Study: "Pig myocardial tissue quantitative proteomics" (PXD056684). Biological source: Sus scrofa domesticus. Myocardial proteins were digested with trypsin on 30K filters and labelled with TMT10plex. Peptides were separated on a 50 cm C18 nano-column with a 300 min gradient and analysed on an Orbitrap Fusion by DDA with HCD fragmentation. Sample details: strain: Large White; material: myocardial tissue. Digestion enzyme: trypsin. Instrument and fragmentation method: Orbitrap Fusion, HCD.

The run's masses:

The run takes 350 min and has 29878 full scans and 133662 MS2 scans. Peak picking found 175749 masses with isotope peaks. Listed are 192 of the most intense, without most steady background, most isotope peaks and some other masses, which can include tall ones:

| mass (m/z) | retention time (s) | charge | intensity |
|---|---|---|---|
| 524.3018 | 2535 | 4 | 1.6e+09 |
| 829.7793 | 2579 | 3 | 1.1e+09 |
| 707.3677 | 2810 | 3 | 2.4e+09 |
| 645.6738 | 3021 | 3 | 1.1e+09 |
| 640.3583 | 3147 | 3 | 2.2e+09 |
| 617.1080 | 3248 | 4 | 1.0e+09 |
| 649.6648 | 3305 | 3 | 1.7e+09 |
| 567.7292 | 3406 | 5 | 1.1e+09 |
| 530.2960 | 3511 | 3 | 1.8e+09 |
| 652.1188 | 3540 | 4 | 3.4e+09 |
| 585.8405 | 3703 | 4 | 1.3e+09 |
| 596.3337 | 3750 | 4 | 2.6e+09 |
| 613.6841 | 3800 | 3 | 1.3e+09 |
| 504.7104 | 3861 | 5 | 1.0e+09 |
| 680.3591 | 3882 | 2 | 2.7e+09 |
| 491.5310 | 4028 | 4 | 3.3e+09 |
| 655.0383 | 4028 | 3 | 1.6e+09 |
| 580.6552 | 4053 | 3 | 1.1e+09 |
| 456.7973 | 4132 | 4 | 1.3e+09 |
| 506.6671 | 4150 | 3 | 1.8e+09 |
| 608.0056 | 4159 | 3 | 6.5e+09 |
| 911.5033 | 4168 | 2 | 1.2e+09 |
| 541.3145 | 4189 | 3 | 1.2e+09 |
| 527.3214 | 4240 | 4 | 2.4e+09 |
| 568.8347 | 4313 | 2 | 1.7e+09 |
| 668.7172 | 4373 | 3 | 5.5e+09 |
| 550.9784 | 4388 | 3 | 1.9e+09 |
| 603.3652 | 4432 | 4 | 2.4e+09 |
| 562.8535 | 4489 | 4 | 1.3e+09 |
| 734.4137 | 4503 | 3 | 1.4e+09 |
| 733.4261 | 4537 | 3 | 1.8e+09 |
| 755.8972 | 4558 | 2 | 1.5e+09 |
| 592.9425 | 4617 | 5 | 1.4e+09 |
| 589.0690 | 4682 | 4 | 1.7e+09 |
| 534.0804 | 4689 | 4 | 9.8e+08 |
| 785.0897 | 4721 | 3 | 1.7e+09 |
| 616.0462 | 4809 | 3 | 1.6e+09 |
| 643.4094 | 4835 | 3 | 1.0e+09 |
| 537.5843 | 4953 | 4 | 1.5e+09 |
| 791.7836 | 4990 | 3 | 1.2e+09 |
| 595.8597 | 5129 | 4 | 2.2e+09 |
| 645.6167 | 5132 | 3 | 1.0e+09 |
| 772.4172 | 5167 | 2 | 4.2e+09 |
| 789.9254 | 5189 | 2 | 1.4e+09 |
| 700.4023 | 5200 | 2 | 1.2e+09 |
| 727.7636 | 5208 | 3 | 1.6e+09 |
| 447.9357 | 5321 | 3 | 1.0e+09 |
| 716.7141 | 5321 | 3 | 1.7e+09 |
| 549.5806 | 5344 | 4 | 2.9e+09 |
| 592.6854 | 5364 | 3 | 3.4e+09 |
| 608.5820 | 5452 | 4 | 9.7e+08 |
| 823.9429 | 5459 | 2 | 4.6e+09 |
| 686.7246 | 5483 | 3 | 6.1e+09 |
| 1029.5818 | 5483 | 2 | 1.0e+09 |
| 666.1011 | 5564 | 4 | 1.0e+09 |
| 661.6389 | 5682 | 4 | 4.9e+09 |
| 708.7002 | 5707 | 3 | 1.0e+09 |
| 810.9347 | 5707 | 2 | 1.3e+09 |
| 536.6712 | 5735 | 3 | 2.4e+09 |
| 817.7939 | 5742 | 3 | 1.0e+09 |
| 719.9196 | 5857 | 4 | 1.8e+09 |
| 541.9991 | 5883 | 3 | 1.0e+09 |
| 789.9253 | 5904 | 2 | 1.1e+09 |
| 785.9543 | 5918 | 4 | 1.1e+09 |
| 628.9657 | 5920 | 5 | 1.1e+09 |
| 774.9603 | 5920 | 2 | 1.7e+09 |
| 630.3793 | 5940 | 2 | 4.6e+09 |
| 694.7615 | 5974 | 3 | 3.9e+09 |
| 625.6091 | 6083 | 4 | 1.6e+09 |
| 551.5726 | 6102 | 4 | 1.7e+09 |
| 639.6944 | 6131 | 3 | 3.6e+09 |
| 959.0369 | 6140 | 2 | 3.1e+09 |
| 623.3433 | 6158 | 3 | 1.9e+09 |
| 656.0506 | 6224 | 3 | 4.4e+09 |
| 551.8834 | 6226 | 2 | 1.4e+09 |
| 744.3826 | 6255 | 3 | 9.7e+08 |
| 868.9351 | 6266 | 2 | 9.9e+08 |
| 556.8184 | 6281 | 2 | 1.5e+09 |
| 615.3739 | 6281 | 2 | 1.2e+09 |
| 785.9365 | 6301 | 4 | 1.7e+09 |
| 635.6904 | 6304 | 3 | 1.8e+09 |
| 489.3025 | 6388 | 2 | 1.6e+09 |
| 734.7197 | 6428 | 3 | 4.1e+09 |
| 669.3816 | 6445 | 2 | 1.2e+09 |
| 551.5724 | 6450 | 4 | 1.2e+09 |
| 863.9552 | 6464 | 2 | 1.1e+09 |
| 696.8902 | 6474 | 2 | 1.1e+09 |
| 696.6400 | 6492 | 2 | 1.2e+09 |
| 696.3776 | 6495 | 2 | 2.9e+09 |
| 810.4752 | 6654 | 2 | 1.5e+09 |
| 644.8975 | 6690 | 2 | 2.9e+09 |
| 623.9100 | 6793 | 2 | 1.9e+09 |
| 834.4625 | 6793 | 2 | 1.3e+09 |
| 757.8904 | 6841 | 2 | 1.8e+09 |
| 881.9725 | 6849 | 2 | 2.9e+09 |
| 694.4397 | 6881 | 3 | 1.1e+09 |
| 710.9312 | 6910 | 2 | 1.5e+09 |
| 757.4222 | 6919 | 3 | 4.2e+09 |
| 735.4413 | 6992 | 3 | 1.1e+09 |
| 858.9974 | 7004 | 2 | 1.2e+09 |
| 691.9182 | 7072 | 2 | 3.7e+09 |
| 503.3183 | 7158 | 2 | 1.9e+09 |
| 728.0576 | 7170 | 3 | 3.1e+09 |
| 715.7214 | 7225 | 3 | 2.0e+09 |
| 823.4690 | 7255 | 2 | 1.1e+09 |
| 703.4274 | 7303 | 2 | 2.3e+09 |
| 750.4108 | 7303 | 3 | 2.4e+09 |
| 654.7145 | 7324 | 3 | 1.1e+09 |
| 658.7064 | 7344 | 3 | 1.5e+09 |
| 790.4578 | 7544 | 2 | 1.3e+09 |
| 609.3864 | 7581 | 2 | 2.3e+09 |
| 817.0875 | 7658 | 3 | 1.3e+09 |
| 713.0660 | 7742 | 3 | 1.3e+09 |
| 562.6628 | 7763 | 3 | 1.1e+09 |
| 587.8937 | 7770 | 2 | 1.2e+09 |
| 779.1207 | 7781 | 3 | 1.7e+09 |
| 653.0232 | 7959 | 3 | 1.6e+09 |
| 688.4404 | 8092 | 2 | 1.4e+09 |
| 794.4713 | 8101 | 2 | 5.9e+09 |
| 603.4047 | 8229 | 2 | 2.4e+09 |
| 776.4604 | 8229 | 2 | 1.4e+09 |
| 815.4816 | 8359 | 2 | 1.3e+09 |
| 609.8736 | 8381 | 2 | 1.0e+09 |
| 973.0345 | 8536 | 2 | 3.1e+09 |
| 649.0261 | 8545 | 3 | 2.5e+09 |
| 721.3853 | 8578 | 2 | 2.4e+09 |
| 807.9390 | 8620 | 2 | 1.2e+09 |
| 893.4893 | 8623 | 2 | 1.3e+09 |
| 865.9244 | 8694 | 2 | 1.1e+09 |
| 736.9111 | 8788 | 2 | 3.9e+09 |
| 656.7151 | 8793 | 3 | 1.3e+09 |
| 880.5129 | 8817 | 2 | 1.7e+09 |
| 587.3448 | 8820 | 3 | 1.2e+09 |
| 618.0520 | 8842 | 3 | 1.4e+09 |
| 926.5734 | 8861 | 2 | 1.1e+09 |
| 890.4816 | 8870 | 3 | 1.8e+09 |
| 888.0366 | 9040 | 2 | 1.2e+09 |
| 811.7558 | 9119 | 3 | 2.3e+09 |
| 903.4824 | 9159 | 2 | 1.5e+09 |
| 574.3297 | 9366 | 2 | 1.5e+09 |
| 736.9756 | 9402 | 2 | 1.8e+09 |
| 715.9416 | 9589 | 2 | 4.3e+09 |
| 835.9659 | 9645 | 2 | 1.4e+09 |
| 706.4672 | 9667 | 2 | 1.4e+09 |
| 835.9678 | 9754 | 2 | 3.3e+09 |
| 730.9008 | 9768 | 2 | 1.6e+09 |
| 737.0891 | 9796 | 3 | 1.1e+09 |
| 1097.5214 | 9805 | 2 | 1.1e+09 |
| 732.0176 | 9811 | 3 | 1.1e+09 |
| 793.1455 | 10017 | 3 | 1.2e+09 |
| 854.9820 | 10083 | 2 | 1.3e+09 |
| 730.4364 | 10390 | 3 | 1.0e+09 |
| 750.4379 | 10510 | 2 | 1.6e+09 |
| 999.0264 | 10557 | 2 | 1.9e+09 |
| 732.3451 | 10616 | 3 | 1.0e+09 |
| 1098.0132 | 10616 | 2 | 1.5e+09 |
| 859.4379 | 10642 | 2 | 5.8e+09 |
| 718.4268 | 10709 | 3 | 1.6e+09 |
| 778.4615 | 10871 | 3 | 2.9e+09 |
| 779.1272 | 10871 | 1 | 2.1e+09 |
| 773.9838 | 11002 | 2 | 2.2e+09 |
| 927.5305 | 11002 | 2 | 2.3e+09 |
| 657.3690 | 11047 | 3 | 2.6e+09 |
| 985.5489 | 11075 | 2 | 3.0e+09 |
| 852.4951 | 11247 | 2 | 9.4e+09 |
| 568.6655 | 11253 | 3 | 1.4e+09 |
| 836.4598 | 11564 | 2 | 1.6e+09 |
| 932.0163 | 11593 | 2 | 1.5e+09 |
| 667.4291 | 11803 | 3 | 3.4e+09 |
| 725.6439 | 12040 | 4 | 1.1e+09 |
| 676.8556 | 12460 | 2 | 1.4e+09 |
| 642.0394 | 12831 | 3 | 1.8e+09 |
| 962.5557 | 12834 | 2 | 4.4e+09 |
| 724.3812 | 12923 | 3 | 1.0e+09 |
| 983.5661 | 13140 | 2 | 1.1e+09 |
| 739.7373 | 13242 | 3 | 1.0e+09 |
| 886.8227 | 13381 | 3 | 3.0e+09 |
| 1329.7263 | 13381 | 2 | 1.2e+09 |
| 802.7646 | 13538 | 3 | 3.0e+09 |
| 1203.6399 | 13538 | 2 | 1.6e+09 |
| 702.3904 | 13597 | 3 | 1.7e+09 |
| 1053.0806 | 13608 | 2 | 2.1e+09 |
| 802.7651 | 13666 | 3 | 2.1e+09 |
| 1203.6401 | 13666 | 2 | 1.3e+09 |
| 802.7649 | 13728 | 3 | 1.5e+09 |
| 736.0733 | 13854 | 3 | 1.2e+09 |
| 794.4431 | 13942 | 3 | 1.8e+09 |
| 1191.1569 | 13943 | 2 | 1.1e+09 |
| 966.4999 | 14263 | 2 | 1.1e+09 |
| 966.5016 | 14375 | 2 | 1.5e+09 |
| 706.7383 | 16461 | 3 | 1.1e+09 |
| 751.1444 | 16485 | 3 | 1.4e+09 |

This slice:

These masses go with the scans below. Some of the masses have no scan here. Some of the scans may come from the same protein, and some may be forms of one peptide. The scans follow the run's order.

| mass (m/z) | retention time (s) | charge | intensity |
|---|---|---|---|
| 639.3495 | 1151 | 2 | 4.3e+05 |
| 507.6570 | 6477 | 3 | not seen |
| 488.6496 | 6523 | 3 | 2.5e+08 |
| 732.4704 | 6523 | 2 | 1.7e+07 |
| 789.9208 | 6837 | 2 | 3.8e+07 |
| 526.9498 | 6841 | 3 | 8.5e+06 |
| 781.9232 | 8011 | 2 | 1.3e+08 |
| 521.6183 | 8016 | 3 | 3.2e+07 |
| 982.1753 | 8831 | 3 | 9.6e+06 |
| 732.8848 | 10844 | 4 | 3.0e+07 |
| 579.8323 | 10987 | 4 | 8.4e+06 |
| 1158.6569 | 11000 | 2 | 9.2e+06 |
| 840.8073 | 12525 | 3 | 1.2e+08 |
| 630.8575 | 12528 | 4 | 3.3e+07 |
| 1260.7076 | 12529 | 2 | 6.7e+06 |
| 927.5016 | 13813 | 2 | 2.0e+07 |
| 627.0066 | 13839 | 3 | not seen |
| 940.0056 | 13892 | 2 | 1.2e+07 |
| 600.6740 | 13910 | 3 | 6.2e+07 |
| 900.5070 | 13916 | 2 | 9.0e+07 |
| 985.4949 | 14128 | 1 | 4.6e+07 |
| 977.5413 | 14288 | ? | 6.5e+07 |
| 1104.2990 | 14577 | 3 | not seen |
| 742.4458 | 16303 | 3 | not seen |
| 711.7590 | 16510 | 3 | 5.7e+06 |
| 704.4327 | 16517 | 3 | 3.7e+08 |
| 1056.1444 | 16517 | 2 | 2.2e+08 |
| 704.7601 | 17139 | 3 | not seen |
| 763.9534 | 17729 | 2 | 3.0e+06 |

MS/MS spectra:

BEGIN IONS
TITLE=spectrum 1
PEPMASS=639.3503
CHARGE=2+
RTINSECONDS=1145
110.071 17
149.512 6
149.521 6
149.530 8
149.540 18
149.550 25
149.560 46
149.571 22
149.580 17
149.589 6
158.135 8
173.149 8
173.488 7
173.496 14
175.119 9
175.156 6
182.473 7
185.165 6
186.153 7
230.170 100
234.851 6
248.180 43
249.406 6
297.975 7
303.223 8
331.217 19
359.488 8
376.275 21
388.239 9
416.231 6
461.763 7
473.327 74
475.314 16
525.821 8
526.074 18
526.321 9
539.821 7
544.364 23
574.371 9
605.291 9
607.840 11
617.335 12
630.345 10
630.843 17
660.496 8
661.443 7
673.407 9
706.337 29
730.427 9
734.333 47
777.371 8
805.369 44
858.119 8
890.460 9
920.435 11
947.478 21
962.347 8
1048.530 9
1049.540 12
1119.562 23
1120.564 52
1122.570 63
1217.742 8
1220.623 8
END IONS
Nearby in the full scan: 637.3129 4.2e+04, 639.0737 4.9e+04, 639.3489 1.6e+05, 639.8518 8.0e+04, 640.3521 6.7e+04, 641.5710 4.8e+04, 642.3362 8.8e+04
Rank 1: [TMT6plex]-TGC[Carbamidomethyl]GEAPK[TMT6plex]
ID confidence: 99%
Annotation: 230.170 (cleaved tag) | 473.327 (y2) | 734.333 (b5) | 805.369 (b6) | 706.337 (a5) | 544.364 (y3) | 947.478 (y7) | 376.275 (y1) | 331.217 (b1) | 630.345 (precursor-H2O²⁺) | 388.239 (b2) | 730.427 (y5) | 673.407 (y4) | 890.460 (y6) | 605.291 (b4) | 777.371 (a6) | 303.223 (a1)

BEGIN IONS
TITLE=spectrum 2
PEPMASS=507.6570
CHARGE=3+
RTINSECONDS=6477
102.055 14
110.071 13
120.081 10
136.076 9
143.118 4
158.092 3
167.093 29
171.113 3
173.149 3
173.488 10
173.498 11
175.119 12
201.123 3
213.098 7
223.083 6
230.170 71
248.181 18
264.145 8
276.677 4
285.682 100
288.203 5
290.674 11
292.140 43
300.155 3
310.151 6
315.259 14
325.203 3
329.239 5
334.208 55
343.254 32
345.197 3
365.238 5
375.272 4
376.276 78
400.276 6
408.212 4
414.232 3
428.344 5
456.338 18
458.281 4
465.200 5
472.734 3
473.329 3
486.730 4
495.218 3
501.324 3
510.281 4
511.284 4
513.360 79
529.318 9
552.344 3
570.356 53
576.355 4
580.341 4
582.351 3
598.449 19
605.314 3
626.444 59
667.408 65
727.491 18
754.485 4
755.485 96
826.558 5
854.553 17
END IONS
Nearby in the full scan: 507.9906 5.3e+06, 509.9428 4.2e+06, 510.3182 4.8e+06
Rank 1: [TMT6plex]-LIGIEVPH[Carbamidomethyl]K[TMT6plex]
ID confidence: 90%
Annotation: 285.682 (y2²⁺) | 755.485 (b5) | 513.360 (b3) | 376.276 (y1) | 230.170 (cleaved tag) | 667.408 (y3) | 626.444 (b4) | 334.208 (y3²⁺) | 570.356 (y2) | 292.140 (int(PH[Carbamidomethyl])) | 343.254 (b1) | 598.449 (a4) | 456.338 (b2) | 727.491 (a5) | 854.553 (b6) | 315.259 (a1) | 102.055 (imm. E) | 110.071 (imm. H) | 264.145 (int(PH[Carbamidomethyl]-CO)) | 428.344 (a2) | 826.558 (a6) | 143.118 (int(IG-CO)) | 300.155 (int(GIE)) | 552.344 (y2-H2O) | 171.113 (int(IG))

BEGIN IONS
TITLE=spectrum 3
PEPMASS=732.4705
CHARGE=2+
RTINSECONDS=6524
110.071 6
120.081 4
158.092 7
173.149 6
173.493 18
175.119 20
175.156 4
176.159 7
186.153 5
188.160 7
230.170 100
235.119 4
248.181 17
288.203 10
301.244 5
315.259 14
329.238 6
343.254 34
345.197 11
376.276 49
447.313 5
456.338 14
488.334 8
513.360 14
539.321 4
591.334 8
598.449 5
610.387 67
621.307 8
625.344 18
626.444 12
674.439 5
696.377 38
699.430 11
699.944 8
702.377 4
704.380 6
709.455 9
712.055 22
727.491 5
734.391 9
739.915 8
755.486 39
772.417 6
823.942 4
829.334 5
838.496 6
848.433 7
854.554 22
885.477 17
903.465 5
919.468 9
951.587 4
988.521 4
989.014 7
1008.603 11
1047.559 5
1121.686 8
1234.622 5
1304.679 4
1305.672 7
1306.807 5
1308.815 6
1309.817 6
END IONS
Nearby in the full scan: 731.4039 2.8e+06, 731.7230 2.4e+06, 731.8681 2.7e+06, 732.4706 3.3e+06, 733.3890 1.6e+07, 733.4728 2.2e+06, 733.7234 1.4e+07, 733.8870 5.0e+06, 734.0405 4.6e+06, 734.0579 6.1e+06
Compared with scan 2, the neutral mass is about 57.02 Da lighter. Shared peaks include that scan's b1, b2, b3, b4, b5, b6 and y1. Moved by the same mass: scan 2's y3 to 610.387.
Rank 1: [TMT6plex]-LIGIEVPHK[TMT6plex]
ID confidence: 99%
Annotation: 230.170 (cleaved tag) | 610.387 (y3) | 376.276 (y1) | 755.486 (b5) | 343.254 (b1) | 854.554 (b6) | 315.259 (a1) | 456.338 (b2) | 513.360 (b3) | 626.444 (b4) | 1008.603 (y7) | 709.455 (y4) | 1121.686 (y8) | 110.071 (imm. H) | 838.496 (y5) | 598.449 (a4) | 727.491 (a5) | 951.587 (y6)

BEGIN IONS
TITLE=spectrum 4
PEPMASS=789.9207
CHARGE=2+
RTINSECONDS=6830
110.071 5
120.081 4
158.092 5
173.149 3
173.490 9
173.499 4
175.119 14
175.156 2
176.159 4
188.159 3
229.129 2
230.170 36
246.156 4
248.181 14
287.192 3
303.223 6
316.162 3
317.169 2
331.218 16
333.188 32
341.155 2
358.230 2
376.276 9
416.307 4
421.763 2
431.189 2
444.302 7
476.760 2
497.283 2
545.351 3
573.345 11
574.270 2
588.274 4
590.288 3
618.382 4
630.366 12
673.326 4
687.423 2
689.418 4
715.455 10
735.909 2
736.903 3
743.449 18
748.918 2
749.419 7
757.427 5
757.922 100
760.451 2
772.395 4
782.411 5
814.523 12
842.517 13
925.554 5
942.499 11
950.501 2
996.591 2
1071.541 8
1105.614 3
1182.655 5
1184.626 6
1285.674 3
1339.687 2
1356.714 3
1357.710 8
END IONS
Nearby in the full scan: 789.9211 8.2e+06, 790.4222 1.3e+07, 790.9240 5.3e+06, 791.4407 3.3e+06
Rank 1: [TMT6plex]-TIEGIVM[Oxidation]AADSAR
ID confidence: 99%
Annotation: 757.922 (precursor-CH4SO²⁺) | 230.170 (cleaved tag) | 333.188 (y3) | 743.449 (b5) | 331.218 (b1) | 175.119 (y1) | 842.517 (b6) | 630.366 (b4) | 814.523 (a6) | 573.345 (b3) | 942.499 (y10-CH4SO) | 715.455 (a5) | 1071.541 (y11-CH4SO) | 444.302 (b2) | 1184.626 (y12-CH4SO) | 303.223 (a1) | 1182.655 (b10-CH4SO) | 158.092 (y1-NH3) | 925.554 (b7-CH4SO) | 246.156 (y2) | 673.326 (y7-CH4SO) | 416.307 (a2) | 772.395 (y8-CH4SO) | 316.162 (y3-NH3) | 545.351 (a3) | 590.288 (y6) | 229.129 (y2-NH3) | 996.591 (b8-CH4SO) | 431.189 (y4-NH3)

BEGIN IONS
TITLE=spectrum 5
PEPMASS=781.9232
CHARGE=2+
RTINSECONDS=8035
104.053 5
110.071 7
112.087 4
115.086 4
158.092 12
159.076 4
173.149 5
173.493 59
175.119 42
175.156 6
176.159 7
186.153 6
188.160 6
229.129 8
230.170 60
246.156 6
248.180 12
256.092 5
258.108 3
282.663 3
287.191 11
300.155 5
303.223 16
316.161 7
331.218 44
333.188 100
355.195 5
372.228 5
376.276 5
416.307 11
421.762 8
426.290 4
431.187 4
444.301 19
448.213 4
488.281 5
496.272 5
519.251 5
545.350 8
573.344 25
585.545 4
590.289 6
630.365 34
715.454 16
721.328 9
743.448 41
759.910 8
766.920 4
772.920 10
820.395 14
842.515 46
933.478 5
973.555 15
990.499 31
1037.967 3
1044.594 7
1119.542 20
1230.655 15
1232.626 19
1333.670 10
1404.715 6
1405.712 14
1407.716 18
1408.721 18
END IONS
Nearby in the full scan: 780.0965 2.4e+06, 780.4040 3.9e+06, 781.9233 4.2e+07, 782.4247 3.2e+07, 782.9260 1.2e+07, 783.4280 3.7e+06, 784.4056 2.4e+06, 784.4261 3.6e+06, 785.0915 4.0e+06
Compared with scan 4, this peptide measures about 16.00 Da lighter. Recurring here: scan 4's b3, b4, b5, b6, y1, y2, y3 and y6.
Rank 1: [TMT6plex]-TIEGIVMAADSAR
ID confidence: 99%
Annotation: 333.188 (y3) | 230.170 (cleaved tag) | 842.515 (b6) | 331.218 (b1) | 175.119 (y1) | 743.448 (b5) | 630.365 (b4) | 990.499 (y10) | 573.344 (b3) | 1119.542 (y11) | 444.301 (b2) | 1232.626 (y12) | 303.223 (a1) | 715.454 (a5) | 973.555 (b7) | 1230.655 (b10) | 820.395 (y8) | 158.092 (y1-NH3) | 416.307 (a2) | 772.920 (precursor-H2O²⁺) | 721.328 (y7) | 229.129 (y2-NH3) | 545.350 (a3) | 316.161 (y3-NH3) | 1044.594 (b8) | 246.156 (y2) | 590.289 (y6) | 933.478 (y9) | 300.155 (int(IEG)) | 519.251 (y5) | 104.053 (imm. M) | 159.076 (int(SA)) | 426.290 (b2-H2O) | 448.213 (y4) | 112.087 (imm. R-NH3) | 431.187 (y4-NH3) | 258.108 (int(AAD))

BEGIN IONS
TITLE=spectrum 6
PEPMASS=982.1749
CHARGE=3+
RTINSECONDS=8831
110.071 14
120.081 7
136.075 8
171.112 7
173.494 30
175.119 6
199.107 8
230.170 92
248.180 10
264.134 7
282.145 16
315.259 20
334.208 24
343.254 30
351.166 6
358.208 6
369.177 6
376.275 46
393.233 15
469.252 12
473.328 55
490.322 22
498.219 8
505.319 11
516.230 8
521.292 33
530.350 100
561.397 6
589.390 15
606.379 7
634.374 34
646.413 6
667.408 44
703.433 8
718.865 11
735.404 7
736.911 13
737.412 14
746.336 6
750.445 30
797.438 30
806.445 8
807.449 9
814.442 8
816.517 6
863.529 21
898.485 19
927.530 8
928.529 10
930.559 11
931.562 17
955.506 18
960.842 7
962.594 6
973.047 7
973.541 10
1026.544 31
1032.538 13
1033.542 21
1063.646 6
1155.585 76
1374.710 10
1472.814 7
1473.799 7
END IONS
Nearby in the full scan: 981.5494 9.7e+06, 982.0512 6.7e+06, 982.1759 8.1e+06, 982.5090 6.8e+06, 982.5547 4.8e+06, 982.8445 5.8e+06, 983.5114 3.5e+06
Rank 1: [TMT6plex]-YQLYTGAEPTTSEFTVLM[Oxidation]HGPK[TMT6plex]
ID confidence: 99%
Annotation: 530.350 (y3) | 230.170 (cleaved tag) | 1155.585 (b8) | 473.328 (y2) | 376.275 (y1) | 667.408 (y4) | 634.374 (b3) | 521.292 (b2) | 1026.544 (b7) | 750.445 (y5-CH4SO) | 797.438 (b4) | 334.208 (y4²⁺) | 863.529 (y6-CH4SO) | 898.485 (b5) | 955.506 (b6) | 393.233 (b1) | 110.071 (imm. H) | 199.107 (int(PT)) | 136.075 (imm. Y) | 927.530 (y6) | 516.230 (int(PTTSE)) | 814.442 (y5) | 960.842 (precursor-CH4SO³⁺) | 171.112 (int(PT-CO)) | 606.379 (a3) | 120.081 (imm. F) | 962.594 (y7-CH4SO) | 1063.646 (y8-CH4SO)
Likely also present: [TMT6plex]-IFVGGLNPEATEEK[TMT6plex]/2 at m/z 981.55, with 490.322 (b2) | 505.319 (y2) | 589.390 (b3) | 646.413 (b4) | 703.433 (b5) | 735.404 (y4) | 806.445 (y5) | 816.517 (b6) | 930.559 (b7) | 1032.538 (y7)

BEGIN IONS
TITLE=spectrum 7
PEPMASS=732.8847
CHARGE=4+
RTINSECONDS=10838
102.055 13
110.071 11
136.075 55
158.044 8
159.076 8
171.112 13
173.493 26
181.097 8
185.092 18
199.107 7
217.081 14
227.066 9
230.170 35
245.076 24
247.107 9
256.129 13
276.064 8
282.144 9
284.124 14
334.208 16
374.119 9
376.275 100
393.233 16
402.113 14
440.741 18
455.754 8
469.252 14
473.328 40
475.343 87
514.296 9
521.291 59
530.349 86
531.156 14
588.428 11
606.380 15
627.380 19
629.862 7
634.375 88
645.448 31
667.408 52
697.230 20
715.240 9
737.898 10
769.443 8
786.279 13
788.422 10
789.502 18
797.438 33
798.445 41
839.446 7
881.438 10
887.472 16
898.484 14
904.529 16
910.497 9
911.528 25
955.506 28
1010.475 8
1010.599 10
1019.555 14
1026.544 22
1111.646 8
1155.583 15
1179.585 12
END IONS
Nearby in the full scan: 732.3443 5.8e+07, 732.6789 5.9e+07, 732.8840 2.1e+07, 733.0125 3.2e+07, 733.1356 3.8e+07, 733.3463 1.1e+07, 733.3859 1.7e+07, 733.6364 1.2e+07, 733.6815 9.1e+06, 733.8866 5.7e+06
Relative to scan 6, this peptide measures about 15.99 Da lighter. Recurring here: scan 6's b6, b7, b8, y1, y2, y3, y4 and y4²⁺. Shifted by that mass: that scan's y5 to 798.445, y6 to 911.528.
Rank 1: [TMT6plex]-YQLYTGAEPTTSEFTVLMHGPK[TMT6plex]
ID confidence: 99%
Annotation: 376.275 (y1) | 634.375 (b3) | 530.349 (y3) | 521.291 (b2) | 136.075 (imm. Y) | 667.408 (y4) | 798.445 (y5) | 473.328 (y2) | 230.170 (cleaved tag) | 797.438 (b4) | 955.506 (b6) | 911.528 (y6) | 1026.544 (b7) | 334.208 (y4²⁺) | 887.472 (y14²⁺) | 393.233 (b1) | 1155.583 (b8) | 606.380 (a3) | 217.081 (int(SE)) | 898.484 (b5) | 102.055 (imm. E) | 171.112 (int(PT-CO)) | 110.071 (imm. H) | 788.422 (y12²⁺) | 1010.599 (y7) | 737.898 (y11²⁺) | 159.076 (int(TG)) | 769.443 (a4) | 181.097 (int(PT-H2O)) | 1111.646 (y8) | 629.862 (y9²⁺) | 199.107 (int(PT))

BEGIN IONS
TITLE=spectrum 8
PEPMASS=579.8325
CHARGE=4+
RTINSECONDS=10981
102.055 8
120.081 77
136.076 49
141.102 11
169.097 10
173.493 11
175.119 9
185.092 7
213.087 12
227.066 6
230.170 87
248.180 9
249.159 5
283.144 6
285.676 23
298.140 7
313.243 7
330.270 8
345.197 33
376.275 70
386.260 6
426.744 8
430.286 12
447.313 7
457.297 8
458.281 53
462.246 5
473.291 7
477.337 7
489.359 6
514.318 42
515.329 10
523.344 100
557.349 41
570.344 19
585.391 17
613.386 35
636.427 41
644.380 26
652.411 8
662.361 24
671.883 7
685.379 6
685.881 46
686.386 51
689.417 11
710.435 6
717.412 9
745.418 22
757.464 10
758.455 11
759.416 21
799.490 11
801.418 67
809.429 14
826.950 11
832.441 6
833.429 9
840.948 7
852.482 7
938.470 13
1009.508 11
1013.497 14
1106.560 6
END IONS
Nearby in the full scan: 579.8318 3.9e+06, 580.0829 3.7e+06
Rank 1: [TMT6plex]-DIVEDPDK[TMT6plex]FYIFK[TMT6plex]
ID confidence: 99%
Annotation: 523.344 (y2) | 230.170 (cleaved tag) | 120.081 (imm. F) | 376.275 (y1) | 801.418 (b5) | 458.281 (b2) | 686.386 (b4) | 136.076 (imm. Y) | 685.881 (b8²⁺) | 636.427 (y3) | 557.349 (b3) | 345.197 (b1) | 759.416 (b9²⁺) | 570.344 (int(PDK[TMT6plex])) | 1013.497 (b7) | 213.087 (int(DP)) | 430.286 (a2) | 758.455 (y8²⁺) | 799.490 (y4) | 717.412 (int(PDK[TMT6plex]F)) | 652.411 (y6²⁺) | 102.055 (imm. E) | 185.092 (int(DP-CO)) | 840.948 (b10²⁺) | 473.291 (int(DK[TMT6plex])) | 832.441 (b10-NH3²⁺)

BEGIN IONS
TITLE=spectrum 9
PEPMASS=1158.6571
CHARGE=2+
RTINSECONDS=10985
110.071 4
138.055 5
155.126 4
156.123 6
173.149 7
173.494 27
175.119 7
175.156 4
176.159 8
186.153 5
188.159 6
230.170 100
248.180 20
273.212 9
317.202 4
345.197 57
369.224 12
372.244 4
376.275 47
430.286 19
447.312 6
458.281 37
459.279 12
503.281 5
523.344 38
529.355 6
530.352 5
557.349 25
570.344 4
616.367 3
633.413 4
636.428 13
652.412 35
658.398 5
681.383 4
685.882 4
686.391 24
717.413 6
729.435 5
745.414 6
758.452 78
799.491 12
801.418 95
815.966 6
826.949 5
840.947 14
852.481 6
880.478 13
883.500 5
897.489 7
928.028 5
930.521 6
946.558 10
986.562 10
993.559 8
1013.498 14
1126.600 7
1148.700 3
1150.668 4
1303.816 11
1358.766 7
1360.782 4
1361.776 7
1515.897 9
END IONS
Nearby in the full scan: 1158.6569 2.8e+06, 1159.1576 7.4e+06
The same neutral mass as scan 8, at another charge and at about the same time. Shared peaks include scan 8's b8²⁺, b10²⁺, y1, y2, y3, y4, y6²⁺ and y8²⁺.
Rank 1: [TMT6plex]-DIVEDPDK[TMT6plex]FYIFK[TMT6plex]
ID confidence: 99%
Annotation: 230.170 (cleaved tag) | 801.418 (b5) | 758.452 (y8²⁺) | 345.197 (b1) | 376.275 (y1) | 523.344 (y2) | 458.281 (b2) | 652.412 (y6²⁺) | 557.349 (b3) | 686.391 (b4) | 430.286 (a2) | 1013.498 (b7) | 840.947 (b10²⁺) | 636.428 (y3) | 880.478 (y10²⁺) | 799.491 (y4) | 1303.816 (y6) | 986.562 (y12²⁺) | 946.558 (y5) | 1515.897 (y8) | 993.559 (int(PDK[TMT6plex]FYI)) | 897.489 (b11²⁺) | 717.413 (int(PDK[TMT6plex]F)) | 529.355 (a3) | 815.966 (y9²⁺) | 658.398 (a4) | 317.202 (a1) | 685.882 (b8²⁺) | 570.344 (int(PDK[TMT6plex]))

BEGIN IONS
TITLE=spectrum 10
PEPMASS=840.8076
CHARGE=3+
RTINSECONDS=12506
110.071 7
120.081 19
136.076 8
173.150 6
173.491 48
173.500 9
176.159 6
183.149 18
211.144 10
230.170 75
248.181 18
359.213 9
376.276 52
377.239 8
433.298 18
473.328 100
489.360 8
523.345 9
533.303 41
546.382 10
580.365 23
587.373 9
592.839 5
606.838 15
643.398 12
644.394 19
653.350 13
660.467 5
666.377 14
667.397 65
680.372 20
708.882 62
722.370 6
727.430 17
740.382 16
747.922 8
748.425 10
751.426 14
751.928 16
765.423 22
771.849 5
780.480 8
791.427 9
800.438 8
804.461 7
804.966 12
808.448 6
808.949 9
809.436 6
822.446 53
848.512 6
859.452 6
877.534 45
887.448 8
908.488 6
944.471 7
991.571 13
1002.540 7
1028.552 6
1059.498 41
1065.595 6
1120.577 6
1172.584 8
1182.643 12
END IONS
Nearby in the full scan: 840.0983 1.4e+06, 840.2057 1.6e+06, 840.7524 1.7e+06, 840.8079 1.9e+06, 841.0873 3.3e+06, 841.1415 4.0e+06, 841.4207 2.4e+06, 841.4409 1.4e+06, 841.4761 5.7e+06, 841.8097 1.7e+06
Rank 1: [TMT6plex]-EAYK[TMT6plex]DFFGINPISGFK[TMT6plex]
ID confidence: 99%
Annotation: 230.170 (cleaved tag) | 667.397 (y4) | 708.882 (b8²⁺) | 822.446 (b10²⁺) | 376.276 (y1) | 877.534 (y6) | 533.303 (b5²⁺) | 580.365 (y3) | 765.423 (b9²⁺) | 680.372 (b7²⁺) | 120.081 (imm. F) | 183.149 (int(PI-CO)) | 606.838 (b6²⁺) | 991.571 (y7) | 211.144 (int(PI)) | 523.345 (y2) | 359.213 (b1) | 780.480 (y5) | 136.076 (imm. Y) | 1065.595 (b5)

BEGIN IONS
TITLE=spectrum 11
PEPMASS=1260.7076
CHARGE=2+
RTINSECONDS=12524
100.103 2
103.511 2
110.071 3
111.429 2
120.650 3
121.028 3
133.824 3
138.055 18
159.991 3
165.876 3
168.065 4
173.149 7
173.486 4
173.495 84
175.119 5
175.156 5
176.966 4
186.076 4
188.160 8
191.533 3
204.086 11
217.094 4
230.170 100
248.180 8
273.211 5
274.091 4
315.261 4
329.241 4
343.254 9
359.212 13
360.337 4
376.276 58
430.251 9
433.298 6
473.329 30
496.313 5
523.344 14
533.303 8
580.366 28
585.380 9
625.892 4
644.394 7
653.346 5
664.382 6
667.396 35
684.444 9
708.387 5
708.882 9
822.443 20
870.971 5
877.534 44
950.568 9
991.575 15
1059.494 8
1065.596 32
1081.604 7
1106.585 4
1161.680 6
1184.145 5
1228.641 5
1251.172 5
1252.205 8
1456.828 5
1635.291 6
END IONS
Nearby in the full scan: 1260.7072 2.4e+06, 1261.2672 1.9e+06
The same neutral mass as scan 10, at another charge and at about the same time. Recurring here: that scan's b8²⁺, b10²⁺, y1, y2, y3, y4, y6 and y7.
Rank 1: [TMT6plex]-EAYK[TMT6plex]DFFGINPISGFK[TMT6plex]
ID confidence: 99%
Annotation: 230.170 (cleaved tag) | 376.276 (y1) | 877.534 (y6) | 667.396 (y4) | 1065.596 (b5) | 580.366 (y3) | 822.443 (b10²⁺) | 991.575 (y7) | 523.344 (y2) | 359.212 (b1) | 430.251 (b2) | 708.882 (b8²⁺) | 950.568 (b4) | 1252.205 (precursor-NH3²⁺) | 1081.604 (y15²⁺) | 1161.680 (y9) | 870.971 (b11²⁺)

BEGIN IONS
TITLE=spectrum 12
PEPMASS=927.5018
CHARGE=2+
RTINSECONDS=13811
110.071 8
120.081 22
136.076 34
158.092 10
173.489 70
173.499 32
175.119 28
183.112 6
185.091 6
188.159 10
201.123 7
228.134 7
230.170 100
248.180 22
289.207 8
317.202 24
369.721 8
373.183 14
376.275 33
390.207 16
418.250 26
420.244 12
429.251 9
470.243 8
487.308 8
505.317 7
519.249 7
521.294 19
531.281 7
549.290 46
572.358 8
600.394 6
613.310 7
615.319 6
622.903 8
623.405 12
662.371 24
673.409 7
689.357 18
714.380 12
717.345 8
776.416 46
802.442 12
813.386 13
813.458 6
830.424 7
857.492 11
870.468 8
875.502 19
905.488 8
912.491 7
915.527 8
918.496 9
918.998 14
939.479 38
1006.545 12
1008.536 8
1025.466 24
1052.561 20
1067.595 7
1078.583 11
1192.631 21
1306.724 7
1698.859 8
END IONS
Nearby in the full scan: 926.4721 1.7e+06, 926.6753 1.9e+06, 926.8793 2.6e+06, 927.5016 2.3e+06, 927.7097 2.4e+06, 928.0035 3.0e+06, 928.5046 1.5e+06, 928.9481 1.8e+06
Rank 1: [TMT6plex]-STMINYLLGLENTR
ID confidence: 99%
Annotation: 230.170 (cleaved tag) | 776.416 (b5) | 549.290 (b3) | 939.479 (b6) | 136.076 (imm. Y) | 175.119 (y1) | 418.250 (b2) | 662.371 (b4) | 317.202 (b1) | 1192.631 (y10) | 1052.561 (b7) | 521.294 (a3) | 689.357 (y6) | 390.207 (y3) | 373.183 (y3-NH3) | 918.998 (precursor-H2O²⁺+i) | 802.442 (y7) | 1078.583 (y9) | 158.092 (y1-NH3) | 918.496 (precursor-H2O²⁺) | 915.527 (y8) | 289.207 (a1) | 531.281 (b3-H2O) | 228.134 (int(IN)) | 519.249 (y4)

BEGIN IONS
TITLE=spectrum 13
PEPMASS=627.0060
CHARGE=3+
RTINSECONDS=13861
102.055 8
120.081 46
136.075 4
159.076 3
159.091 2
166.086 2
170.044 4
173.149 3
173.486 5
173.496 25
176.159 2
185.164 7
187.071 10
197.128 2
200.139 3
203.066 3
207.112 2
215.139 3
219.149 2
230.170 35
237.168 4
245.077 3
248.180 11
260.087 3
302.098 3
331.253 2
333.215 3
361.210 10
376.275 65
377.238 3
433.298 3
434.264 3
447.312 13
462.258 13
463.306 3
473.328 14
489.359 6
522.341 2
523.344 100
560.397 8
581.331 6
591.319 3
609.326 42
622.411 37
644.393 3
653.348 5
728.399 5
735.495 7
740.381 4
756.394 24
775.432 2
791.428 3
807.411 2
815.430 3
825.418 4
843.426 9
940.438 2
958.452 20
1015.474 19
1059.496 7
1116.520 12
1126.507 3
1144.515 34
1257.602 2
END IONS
Rank 1: [TMT6plex]-MTFFSDGELVFK[TMT6plex]
ID confidence: 99%
Annotation: 523.344 (y2) | 376.275 (y1) | 120.081 (imm. F) | 609.326 (b3) | 622.411 (y3) | 230.170 (cleaved tag) | 1144.515 (b8) | 756.394 (b4) | 958.452 (b6) | 1015.474 (b7) | 462.258 (b2) | 1116.520 (a8) | 361.210 (b1) | 187.071 (int(GE)) | 843.426 (b5) | 102.055 (imm. E) | 735.495 (y4) | 581.331 (a3) | 728.399 (a4) | 825.418 (b5-H2O) | 302.098 (int(DGE)) | 203.066 (int(SD)) | 591.319 (b3-H2O) | 815.430 (a5) | 260.087 (int(SDG)) | 1126.507 (b8-H2O) | 333.215 (a1) | 434.264 (a2) | 159.076 (int(GE-CO)) | 1257.602 (b9) | 940.438 (b6-H2O)

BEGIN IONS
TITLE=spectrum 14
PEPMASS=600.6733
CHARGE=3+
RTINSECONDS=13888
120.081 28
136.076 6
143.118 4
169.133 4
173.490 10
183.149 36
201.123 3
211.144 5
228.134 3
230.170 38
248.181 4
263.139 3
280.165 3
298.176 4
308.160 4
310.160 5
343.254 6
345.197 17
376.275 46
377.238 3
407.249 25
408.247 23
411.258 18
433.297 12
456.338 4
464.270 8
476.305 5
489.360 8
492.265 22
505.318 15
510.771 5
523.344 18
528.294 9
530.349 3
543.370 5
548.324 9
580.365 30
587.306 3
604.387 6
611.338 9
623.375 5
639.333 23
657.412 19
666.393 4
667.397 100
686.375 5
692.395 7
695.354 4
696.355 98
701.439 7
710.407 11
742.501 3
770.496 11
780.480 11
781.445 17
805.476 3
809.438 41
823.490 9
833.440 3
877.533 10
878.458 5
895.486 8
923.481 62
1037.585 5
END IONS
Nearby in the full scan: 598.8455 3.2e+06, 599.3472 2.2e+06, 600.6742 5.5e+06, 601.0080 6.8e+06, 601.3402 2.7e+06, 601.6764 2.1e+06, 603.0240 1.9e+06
Against scan 11, this peptide measures about 720.40 Da lighter. Recurring here: that scan's y1, y2, y3, y4 and y6. Shifted by that mass: that scan's b5 to 345.197 (b1 here).
Rank 1: [TMT6plex]-DFFGINPISGFK[TMT6plex]
ID confidence: 99%
Annotation: 667.397 (y4) | 696.355 (b4) | 923.481 (b6) | 376.275 (y1) | 809.438 (b5) | 230.170 (cleaved tag) | 183.149 (int(PI-CO)) | 580.365 (y3) | 120.081 (imm. F) | 639.333 (b3) | 492.265 (b2) | 523.344 (y2) | 345.197 (b1) | 781.445 (a5) | 780.480 (y5) | 877.533 (y6) | 611.338 (a3) | 464.270 (a2) | 895.486 (a6) | 211.144 (int(PI)) | 298.176 (int(PIS)) | 228.134 (int(IN)) | 201.123 (int(IS)) | 280.165 (int(PIS-H2O))

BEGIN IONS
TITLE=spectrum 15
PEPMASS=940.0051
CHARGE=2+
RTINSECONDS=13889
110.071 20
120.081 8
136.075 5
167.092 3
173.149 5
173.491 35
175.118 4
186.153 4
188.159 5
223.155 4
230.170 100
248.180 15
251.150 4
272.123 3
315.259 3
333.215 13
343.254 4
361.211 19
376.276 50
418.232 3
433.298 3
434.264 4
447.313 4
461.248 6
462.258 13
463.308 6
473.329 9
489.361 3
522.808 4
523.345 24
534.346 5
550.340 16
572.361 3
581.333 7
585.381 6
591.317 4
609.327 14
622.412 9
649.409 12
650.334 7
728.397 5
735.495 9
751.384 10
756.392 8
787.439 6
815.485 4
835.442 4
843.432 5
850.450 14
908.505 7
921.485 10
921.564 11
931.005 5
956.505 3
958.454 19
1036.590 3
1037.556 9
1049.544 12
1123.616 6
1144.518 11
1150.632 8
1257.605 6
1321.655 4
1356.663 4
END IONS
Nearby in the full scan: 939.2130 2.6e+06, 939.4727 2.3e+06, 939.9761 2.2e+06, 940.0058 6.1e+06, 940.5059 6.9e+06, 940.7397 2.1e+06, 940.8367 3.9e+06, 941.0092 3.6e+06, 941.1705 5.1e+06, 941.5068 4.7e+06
Same neutral mass as scan 13, at another charge and at about the same time. Recurring here: scan 13's b5, b6, b8, b9, y1, y2, y3 and y4.
Rank 1: [TMT6plex]-MTFFSDGELVFK[TMT6plex]
ID confidence: 99%
Annotation: 230.170 (cleaved tag) | 376.276 (y1) | 523.345 (y2) | 361.211 (b1) | 958.454 (b6) | 609.327 (b3) | 462.258 (b2) | 333.215 (a1) | 1144.518 (b8) | 921.564 (y6) | 622.412 (y3) | 735.495 (y4) | 120.081 (imm. F) | 756.392 (b4) | 581.333 (a3) | 1123.616 (y8) | 1257.605 (b9) | 728.397 (a4) | 843.432 (b5) | 931.005 (precursor-H2O²⁺) | 434.264 (a2) | 1356.663 (b10) | 591.317 (b3-H2O) | 1036.590 (y7)
Likely also present: [TMT6plex]-TFGDTVAQVGDVLHLEC[Carbamidomethyl]VVSSK[TMT6plex]/3 at m/z 940.51, with 463.308 (y2) | 550.340 (y3) | 649.409 (y4) | 650.334 (b4) | 751.384 (b5) | 850.450 (b6) | 908.505 (y6) | 921.485 (b7) | 1037.556 (y7) | 1049.544 (b8) | 1150.632 (y8)

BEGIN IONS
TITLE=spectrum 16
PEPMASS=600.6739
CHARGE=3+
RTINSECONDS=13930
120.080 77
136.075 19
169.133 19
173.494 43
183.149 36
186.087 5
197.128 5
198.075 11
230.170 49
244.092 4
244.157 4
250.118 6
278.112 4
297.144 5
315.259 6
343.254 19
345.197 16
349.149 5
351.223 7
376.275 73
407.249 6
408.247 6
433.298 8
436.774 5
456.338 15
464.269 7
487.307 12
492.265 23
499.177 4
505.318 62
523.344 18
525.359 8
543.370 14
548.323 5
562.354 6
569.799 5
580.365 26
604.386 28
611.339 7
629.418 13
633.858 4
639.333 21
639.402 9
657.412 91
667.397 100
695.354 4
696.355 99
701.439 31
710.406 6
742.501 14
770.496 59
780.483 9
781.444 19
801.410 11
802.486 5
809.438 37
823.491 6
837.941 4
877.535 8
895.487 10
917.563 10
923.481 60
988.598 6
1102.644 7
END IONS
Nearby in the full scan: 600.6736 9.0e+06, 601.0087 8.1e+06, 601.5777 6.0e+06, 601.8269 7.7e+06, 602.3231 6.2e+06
Same precursor as scan 14. Shared peaks include that scan's b5, b6, y1, y2, y3, y4, y5 and y6.
Rank 1: [TMT6plex]-DFFGINPISGFK[TMT6plex]
ID confidence: 99%
Annotation: 667.397 (y4) | 696.355 (b4) | 120.080 (imm. F) | 376.275 (y1) | 923.481 (b6) | 230.170 (cleaved tag) | 809.438 (b5) | 580.365 (y3) | 492.265 (b2) | 639.333 (b3) | 781.444 (a5) | 523.344 (y2) | 345.197 (b1) | 895.487 (a6) | 780.483 (y5) | 877.535 (y6) | 464.269 (a2) | 611.339 (a3) | 562.354 (y3-H2O)

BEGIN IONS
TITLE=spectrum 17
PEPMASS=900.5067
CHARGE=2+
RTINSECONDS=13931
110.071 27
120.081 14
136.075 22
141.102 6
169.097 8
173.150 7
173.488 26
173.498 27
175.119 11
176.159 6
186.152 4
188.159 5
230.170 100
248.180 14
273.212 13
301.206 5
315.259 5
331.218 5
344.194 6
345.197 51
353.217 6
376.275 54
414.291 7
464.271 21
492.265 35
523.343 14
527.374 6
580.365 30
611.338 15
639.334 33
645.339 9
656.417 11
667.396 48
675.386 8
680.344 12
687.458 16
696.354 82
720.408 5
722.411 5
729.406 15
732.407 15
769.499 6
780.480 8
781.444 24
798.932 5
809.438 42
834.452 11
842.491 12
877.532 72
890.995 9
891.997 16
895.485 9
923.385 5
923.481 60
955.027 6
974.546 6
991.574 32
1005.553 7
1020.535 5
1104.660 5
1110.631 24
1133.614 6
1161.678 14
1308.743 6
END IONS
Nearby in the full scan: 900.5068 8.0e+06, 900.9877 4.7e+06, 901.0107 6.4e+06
Same neutral mass as scan 14, at another charge. Recurring here: scan 14's b5, b6, y1, y2, y3, y4, y5 and y6.
Rank 1: [TMT6plex]-DFFGINPISGFK[TMT6plex]
ID confidence: 99%
Annotation: 230.170 (cleaved tag) | 696.354 (b4) | 877.532 (y6) | 923.481 (b6) | 376.275 (y1) | 345.197 (b1) | 667.396 (y4) | 809.438 (b5) | 492.265 (b2) | 639.334 (b3) | 991.574 (y7) | 580.365 (y3) | 781.444 (a5) | 464.271 (a2) | 891.997 (precursor-NH3²⁺) | 611.338 (a3) | 1161.678 (y9) | 120.081 (imm. F) | 523.343 (y2) | 895.485 (a6) | 780.480 (y5) | 974.546 (y7-NH3) | 1308.743 (y10) | 1133.614 (b8) | 1020.535 (b7) | 1104.660 (y8)
Likely also present: [TMT6plex]-GSVAGGAIYLVYDQDLLGPSDK[TMT6plex]/3 at m/z 899.49, with 675.386 (y4) | 729.406 (b7) | 732.407 (y5) | 842.491 (b8) | 1005.553 (b9)

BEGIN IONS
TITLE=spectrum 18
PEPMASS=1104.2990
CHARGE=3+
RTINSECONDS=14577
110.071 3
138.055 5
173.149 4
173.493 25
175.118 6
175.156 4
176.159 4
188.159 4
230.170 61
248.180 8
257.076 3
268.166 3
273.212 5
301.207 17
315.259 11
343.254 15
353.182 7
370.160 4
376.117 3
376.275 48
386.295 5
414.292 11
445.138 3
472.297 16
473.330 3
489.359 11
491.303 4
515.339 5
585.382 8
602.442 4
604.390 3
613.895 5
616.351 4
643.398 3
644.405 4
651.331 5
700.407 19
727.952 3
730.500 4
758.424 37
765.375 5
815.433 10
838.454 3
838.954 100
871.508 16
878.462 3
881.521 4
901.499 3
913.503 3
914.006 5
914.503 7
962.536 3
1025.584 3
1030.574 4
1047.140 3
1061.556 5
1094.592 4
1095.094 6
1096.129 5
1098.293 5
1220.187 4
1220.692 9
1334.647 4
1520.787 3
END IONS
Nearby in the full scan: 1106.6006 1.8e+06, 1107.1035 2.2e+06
Rank 1: [TMT6plex]-AITQDLPGLLGSLGLGK[TMT6plex]NPGALNC[Carbamidomethyl]DK[TMT6plex] isolated at M+1
ID confidence: 99%
Annotation: 230.170 (cleaved tag) | 376.275 (y1) | 758.424 (b5) | 301.207 (b1) | 871.508 (b6) | 414.292 (b2) | 1220.692 (y20²⁺+i) | 765.375 (y4) | 386.295 (a2) | 273.212 (a1) | 651.331 (y3) | 515.339 (b3) | 1098.293 (precursor-NH3³⁺) | 1220.187 (y20²⁺) | 491.303 (y2) | 644.405 (b4+i) | 1047.140 (b17²⁺) | 268.166 (int(LPG)) | 643.398 (b4) | 901.499 (y13²⁺) | 878.462 (y5) | 1025.584 (b8)

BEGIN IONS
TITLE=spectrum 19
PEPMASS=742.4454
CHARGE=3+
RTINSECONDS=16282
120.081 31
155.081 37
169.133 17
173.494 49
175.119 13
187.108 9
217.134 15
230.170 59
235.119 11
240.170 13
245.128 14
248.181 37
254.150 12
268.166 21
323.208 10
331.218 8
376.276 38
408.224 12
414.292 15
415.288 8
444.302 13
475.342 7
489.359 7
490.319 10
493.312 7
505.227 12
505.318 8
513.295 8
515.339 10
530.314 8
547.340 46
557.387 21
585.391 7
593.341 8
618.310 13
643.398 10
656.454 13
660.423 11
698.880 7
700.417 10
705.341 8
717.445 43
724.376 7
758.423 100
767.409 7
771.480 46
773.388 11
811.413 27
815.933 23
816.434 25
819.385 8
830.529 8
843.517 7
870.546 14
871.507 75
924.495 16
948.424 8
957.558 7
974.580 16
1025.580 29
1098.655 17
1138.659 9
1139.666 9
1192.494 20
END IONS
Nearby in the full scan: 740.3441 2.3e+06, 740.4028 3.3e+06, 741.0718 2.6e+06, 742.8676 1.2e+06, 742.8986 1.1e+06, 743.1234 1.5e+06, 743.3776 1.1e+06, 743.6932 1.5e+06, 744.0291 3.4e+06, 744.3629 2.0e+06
Rank 1: [TMT6plex]-AITQDLPGLLGSLGLGK[TMT6plex]N
ID confidence: 99%
Annotation: 758.423 (b5) | 871.507 (b6) | 230.170 (cleaved tag) | 547.340 (y3) | 717.445 (y5) | 1025.580 (b8) | 268.166 (int(LPG)) | 974.580 (y8) | 414.292 (b2) | 660.423 (y4) | 700.417 (y5-NH3) | 515.339 (b3) | 490.319 (y2) | 643.398 (b4) | 1139.666 (b9+i) | 1138.659 (b9) | 830.529 (y6) | 530.314 (y3-NH3) | 585.391 (int(GLGK[TMT6plex])) | 843.517 (a6) | 957.558 (y8-NH3)

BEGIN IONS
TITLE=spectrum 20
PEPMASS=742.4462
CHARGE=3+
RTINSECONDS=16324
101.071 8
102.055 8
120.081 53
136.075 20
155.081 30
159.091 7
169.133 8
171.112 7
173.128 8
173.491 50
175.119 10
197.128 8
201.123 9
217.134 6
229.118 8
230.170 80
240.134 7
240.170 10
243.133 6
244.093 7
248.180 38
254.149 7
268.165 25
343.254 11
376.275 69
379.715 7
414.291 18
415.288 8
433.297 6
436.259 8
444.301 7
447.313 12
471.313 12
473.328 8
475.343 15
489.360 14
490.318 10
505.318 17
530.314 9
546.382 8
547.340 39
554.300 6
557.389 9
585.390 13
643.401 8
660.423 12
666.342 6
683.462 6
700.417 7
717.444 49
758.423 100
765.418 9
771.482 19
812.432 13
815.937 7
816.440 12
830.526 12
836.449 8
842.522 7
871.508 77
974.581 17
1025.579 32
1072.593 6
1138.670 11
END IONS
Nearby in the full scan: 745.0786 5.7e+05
Same precursor as scan 19. Shared peaks include that scan's b8, b9, y2, y3, y4, y5, y6 and y8.
Rank 1: [TMT6plex]-AITQDLPGLLGSLGLGK[TMT6plex]N
ID confidence: 99%
Annotation: 758.423 (b5) | 230.170 (cleaved tag) | 871.508 (b6) | 717.444 (y5) | 547.340 (y3) | 1025.579 (b8) | 268.165 (int(LPG)) | 414.291 (b2) | 974.581 (y8) | 585.390 (int(GLGK[TMT6plex])) | 830.526 (y6) | 660.423 (y4) | 1138.670 (b9) | 490.318 (y2) | 530.314 (y3-NH3) | 643.401 (b4) | 101.071 (imm. Q) | 700.417 (y5-NH3)

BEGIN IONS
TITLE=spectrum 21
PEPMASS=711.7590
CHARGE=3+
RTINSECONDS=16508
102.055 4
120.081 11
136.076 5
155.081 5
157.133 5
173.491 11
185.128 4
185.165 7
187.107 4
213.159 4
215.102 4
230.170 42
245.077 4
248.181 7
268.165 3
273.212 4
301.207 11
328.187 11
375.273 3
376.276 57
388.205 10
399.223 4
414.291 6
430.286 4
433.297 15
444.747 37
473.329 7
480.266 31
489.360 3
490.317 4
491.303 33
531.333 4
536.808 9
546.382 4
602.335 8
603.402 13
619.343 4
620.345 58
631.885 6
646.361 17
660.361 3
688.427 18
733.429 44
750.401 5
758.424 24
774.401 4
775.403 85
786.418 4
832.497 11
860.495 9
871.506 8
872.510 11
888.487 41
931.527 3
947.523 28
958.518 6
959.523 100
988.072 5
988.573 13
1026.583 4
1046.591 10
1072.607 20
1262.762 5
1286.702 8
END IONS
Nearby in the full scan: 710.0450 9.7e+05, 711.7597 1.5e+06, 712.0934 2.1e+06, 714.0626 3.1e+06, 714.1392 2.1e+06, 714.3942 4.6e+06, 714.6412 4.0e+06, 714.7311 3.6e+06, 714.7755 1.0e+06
Rank 1: unknown

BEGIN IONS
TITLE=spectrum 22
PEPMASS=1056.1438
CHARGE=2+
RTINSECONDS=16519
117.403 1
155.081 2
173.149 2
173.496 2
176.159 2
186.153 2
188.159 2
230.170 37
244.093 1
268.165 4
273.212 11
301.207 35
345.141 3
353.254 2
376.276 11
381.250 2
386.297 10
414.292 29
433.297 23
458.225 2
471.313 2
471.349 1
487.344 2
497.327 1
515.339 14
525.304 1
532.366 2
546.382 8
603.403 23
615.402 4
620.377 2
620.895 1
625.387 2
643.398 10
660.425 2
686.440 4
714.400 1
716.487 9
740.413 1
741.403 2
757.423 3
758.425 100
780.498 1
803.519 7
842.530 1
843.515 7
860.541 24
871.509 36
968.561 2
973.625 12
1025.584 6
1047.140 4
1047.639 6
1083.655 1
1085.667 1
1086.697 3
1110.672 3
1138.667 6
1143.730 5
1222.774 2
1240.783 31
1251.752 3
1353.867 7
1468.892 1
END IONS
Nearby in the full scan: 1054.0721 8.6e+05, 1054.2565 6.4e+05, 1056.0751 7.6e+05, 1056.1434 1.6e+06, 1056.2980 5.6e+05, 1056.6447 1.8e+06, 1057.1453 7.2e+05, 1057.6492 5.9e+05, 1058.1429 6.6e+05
Compared with scan 19, this peptide measures about 114.04 Da lighter. The peaks in common include that scan's b2, b3, b4, b5, b6, b8 and b9. Shifted by that mass: scan 19's y2 to 376.276 (y1 here), y3 to 433.297 (y2 here), y4 to 546.382 (y3 here), y5 to 603.403 (y4 here), y6 to 716.487 (y5 here).
Rank 1: [TMT6plex]-AITQDLPGLLGSLGLGK[TMT6plex]
ID confidence: 99%
Annotation: 758.425 (b5) | 230.170 (cleaved tag) | 871.509 (b6) | 301.207 (b1) | 1240.783 (y11) | 414.292 (b2) | 860.541 (y7) | 603.403 (y4) | 433.297 (y2) | 515.339 (b3) | 973.625 (y8) | 273.212 (a1) | 376.276 (y1) | 386.297 (a2) | 643.398 (b4) | 716.487 (y5) | 546.382 (y3) | 803.519 (y6) | 843.515 (y7-NH3) | 1353.867 (y12) | 1047.639 (precursor-NH3²⁺) | 1025.584 (b8) | 1138.667 (b9) | 1143.730 (y10) | 268.165 (int(LPG)) | 1047.140 (precursor-H2O²⁺) | 615.402 (a4) | 1251.752 (b10) | 1110.672 (a9) | 345.141 (int(TQD)) | 625.387 (b4-H2O) | 155.081 (int(PG)) | 381.250 (int(LPGL)) | 968.561 (b7) | 1222.774 (y11-H2O) | 487.344 (a3) | 458.225 (int(ITQD)) | 741.403 (b5-NH3) | 497.327 (b3-H2O) | 1468.892 (y13) | 620.895 (y11²⁺) | 842.530 (y7-H2O) | 740.413 (b5-H2O) | 525.304 (int(PGLLGS)) | 244.093 (int(QD))

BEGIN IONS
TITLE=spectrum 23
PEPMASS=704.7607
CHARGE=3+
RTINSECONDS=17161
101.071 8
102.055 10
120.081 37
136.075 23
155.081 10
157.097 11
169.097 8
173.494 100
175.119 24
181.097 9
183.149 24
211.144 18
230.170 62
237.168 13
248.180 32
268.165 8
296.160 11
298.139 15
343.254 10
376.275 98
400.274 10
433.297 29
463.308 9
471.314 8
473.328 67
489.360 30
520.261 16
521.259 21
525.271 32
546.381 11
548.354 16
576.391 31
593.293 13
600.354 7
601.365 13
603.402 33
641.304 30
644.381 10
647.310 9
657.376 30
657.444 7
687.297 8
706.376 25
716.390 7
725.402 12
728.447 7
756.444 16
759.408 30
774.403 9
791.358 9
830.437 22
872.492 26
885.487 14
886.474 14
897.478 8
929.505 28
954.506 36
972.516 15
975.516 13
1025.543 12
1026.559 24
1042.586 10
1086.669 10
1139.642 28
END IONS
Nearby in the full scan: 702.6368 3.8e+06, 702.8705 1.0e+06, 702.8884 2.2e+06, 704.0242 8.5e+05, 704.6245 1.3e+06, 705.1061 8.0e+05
Relative to scan 22, this peptide measures about 0.99 Da heavier. The peaks in common include scan 22's y1, y2, y3 and y4. Shifted by that mass: that scan's b4 to 644.381, b5 to 759.408, b6 to 872.492, b8 to 1026.559, b9 to 1139.642.
Rank 1: [TMT6plex]-AITQ[Deamidated]DLPGLLGSLGLGK[TMT6plex]
ID confidence: 95%
Annotation: 376.275 (y1) | 230.170 (cleaved tag) | 603.402 (y4) | 759.408 (b5) | 433.297 (y2) | 1139.642 (b9) | 872.492 (b6) | 1026.559 (b8) | 546.381 (y3) | 644.381 (b4) | 268.165 (int(LPG))

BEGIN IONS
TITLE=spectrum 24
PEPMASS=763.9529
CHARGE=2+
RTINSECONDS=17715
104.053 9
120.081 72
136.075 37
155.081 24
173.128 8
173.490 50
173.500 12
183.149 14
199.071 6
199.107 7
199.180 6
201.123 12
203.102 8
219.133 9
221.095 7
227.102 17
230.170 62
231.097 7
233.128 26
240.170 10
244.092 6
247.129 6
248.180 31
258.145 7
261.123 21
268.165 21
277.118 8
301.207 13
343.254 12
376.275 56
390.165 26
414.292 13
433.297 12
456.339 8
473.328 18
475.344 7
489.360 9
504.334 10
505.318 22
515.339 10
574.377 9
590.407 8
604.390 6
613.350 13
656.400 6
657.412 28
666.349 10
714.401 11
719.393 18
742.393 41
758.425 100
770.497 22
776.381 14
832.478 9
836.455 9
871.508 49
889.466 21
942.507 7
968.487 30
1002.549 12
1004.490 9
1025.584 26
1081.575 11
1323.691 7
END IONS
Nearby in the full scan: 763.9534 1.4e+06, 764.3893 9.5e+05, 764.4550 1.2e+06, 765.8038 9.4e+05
Compared with scan 22, this peptide measures about 584.38 Da lighter. Shared peaks include scan 22's b1, b2, b3, b5, b6 and b8. Moved by the same mass: scan 22's y6 to 219.133 (y2 here), y11 to 656.400 (y7 here).
Rank 1: [TMT6plex]-AITQDLPGLLGSL
ID confidence: 99%
Annotation: 758.425 (b5) | 230.170 (cleaved tag) | 871.508 (b6) | 1025.584 (b8) | 268.165 (int(LPG)) | 301.207 (b1) | 414.292 (b2) | 201.123 (y2-H2O) | 515.339 (b3) | 219.133 (y2) | 258.145 (y3-H2O) | 656.400 (y7)

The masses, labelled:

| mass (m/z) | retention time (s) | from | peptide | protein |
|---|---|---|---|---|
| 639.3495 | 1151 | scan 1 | [TMT6plex]-TGC[Carbamidomethyl]GEAPK[TMT6plex] | SRL |
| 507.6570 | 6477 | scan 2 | [TMT6plex]-LIGIEVPH[Carbamidomethyl]K[TMT6plex] | SRL |
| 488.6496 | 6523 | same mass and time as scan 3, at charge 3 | [TMT6plex]-LIGIEVPHK[TMT6plex] | SRL |
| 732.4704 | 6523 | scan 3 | [TMT6plex]-LIGIEVPHK[TMT6plex] | SRL |
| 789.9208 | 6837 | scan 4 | [TMT6plex]-TIEGIVM[Oxidation]AADSAR | SRL |
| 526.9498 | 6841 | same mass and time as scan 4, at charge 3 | [TMT6plex]-TIEGIVM[Oxidation]AADSAR | SRL |
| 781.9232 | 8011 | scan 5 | [TMT6plex]-TIEGIVMAADSAR | SRL |
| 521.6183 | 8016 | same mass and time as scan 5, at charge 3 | [TMT6plex]-TIEGIVMAADSAR | SRL |
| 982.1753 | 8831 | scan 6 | [TMT6plex]-YQLYTGAEPTTSEFTVLM[Oxidation]HGPK[TMT6plex] | SRL |
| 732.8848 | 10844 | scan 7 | [TMT6plex]-YQLYTGAEPTTSEFTVLMHGPK[TMT6plex] | SRL |
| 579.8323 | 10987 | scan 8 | [TMT6plex]-DIVEDPDK[TMT6plex]FYIFK[TMT6plex] | SRL |
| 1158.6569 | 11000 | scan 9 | [TMT6plex]-DIVEDPDK[TMT6plex]FYIFK[TMT6plex] | SRL |
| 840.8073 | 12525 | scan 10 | [TMT6plex]-EAYK[TMT6plex]DFFGINPISGFK[TMT6plex] | SRL |
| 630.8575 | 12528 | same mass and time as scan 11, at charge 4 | [TMT6plex]-EAYK[TMT6plex]DFFGINPISGFK[TMT6plex] | SRL |
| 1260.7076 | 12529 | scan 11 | [TMT6plex]-EAYK[TMT6plex]DFFGINPISGFK[TMT6plex] | SRL |
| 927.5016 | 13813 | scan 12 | [TMT6plex]-STMINYLLGLENTR | SRL |
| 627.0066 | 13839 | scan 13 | [TMT6plex]-MTFFSDGELVFK[TMT6plex] | SRL |
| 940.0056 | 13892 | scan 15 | [TMT6plex]-MTFFSDGELVFK[TMT6plex] | SRL |
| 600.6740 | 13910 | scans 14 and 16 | [TMT6plex]-DFFGINPISGFK[TMT6plex] | SRL |
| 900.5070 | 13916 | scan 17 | [TMT6plex]-DFFGINPISGFK[TMT6plex] | SRL |
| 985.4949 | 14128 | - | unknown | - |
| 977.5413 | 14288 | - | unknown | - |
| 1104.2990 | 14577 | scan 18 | [TMT6plex]-AITQDLPGLLGSLGLGK[TMT6plex]NPGALNC[Carbamidomethyl]DK[TMT6plex] isolated at M+1 | SRL |
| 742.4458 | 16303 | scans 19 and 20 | [TMT6plex]-AITQDLPGLLGSLGLGK[TMT6plex]N | SRL |
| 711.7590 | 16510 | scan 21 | unknown | - |
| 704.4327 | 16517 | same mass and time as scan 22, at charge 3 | [TMT6plex]-AITQDLPGLLGSLGLGK[TMT6plex] | SRL |
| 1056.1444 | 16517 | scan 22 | [TMT6plex]-AITQDLPGLLGSLGLGK[TMT6plex] | SRL |
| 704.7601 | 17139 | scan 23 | [TMT6plex]-AITQ[Deamidated]DLPGLLGSLGLGK[TMT6plex] | SRL |
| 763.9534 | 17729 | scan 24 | [TMT6plex]-AITQDLPGLLGSL | SRL |

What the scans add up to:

- Scans 1, 2, 3, 4, 5, 6, 7, 8, 9, 10, 11, 12, 13, 14, 15, 16, 17, 18, 19, 20, 22, 23 and 24: 13 peptides of Sarcalumenin (SRL, F1RK48). These scans cover residues 438-473, 476-488, 504-512, 689-713, 730-745 and 765-798 of its 804 residues.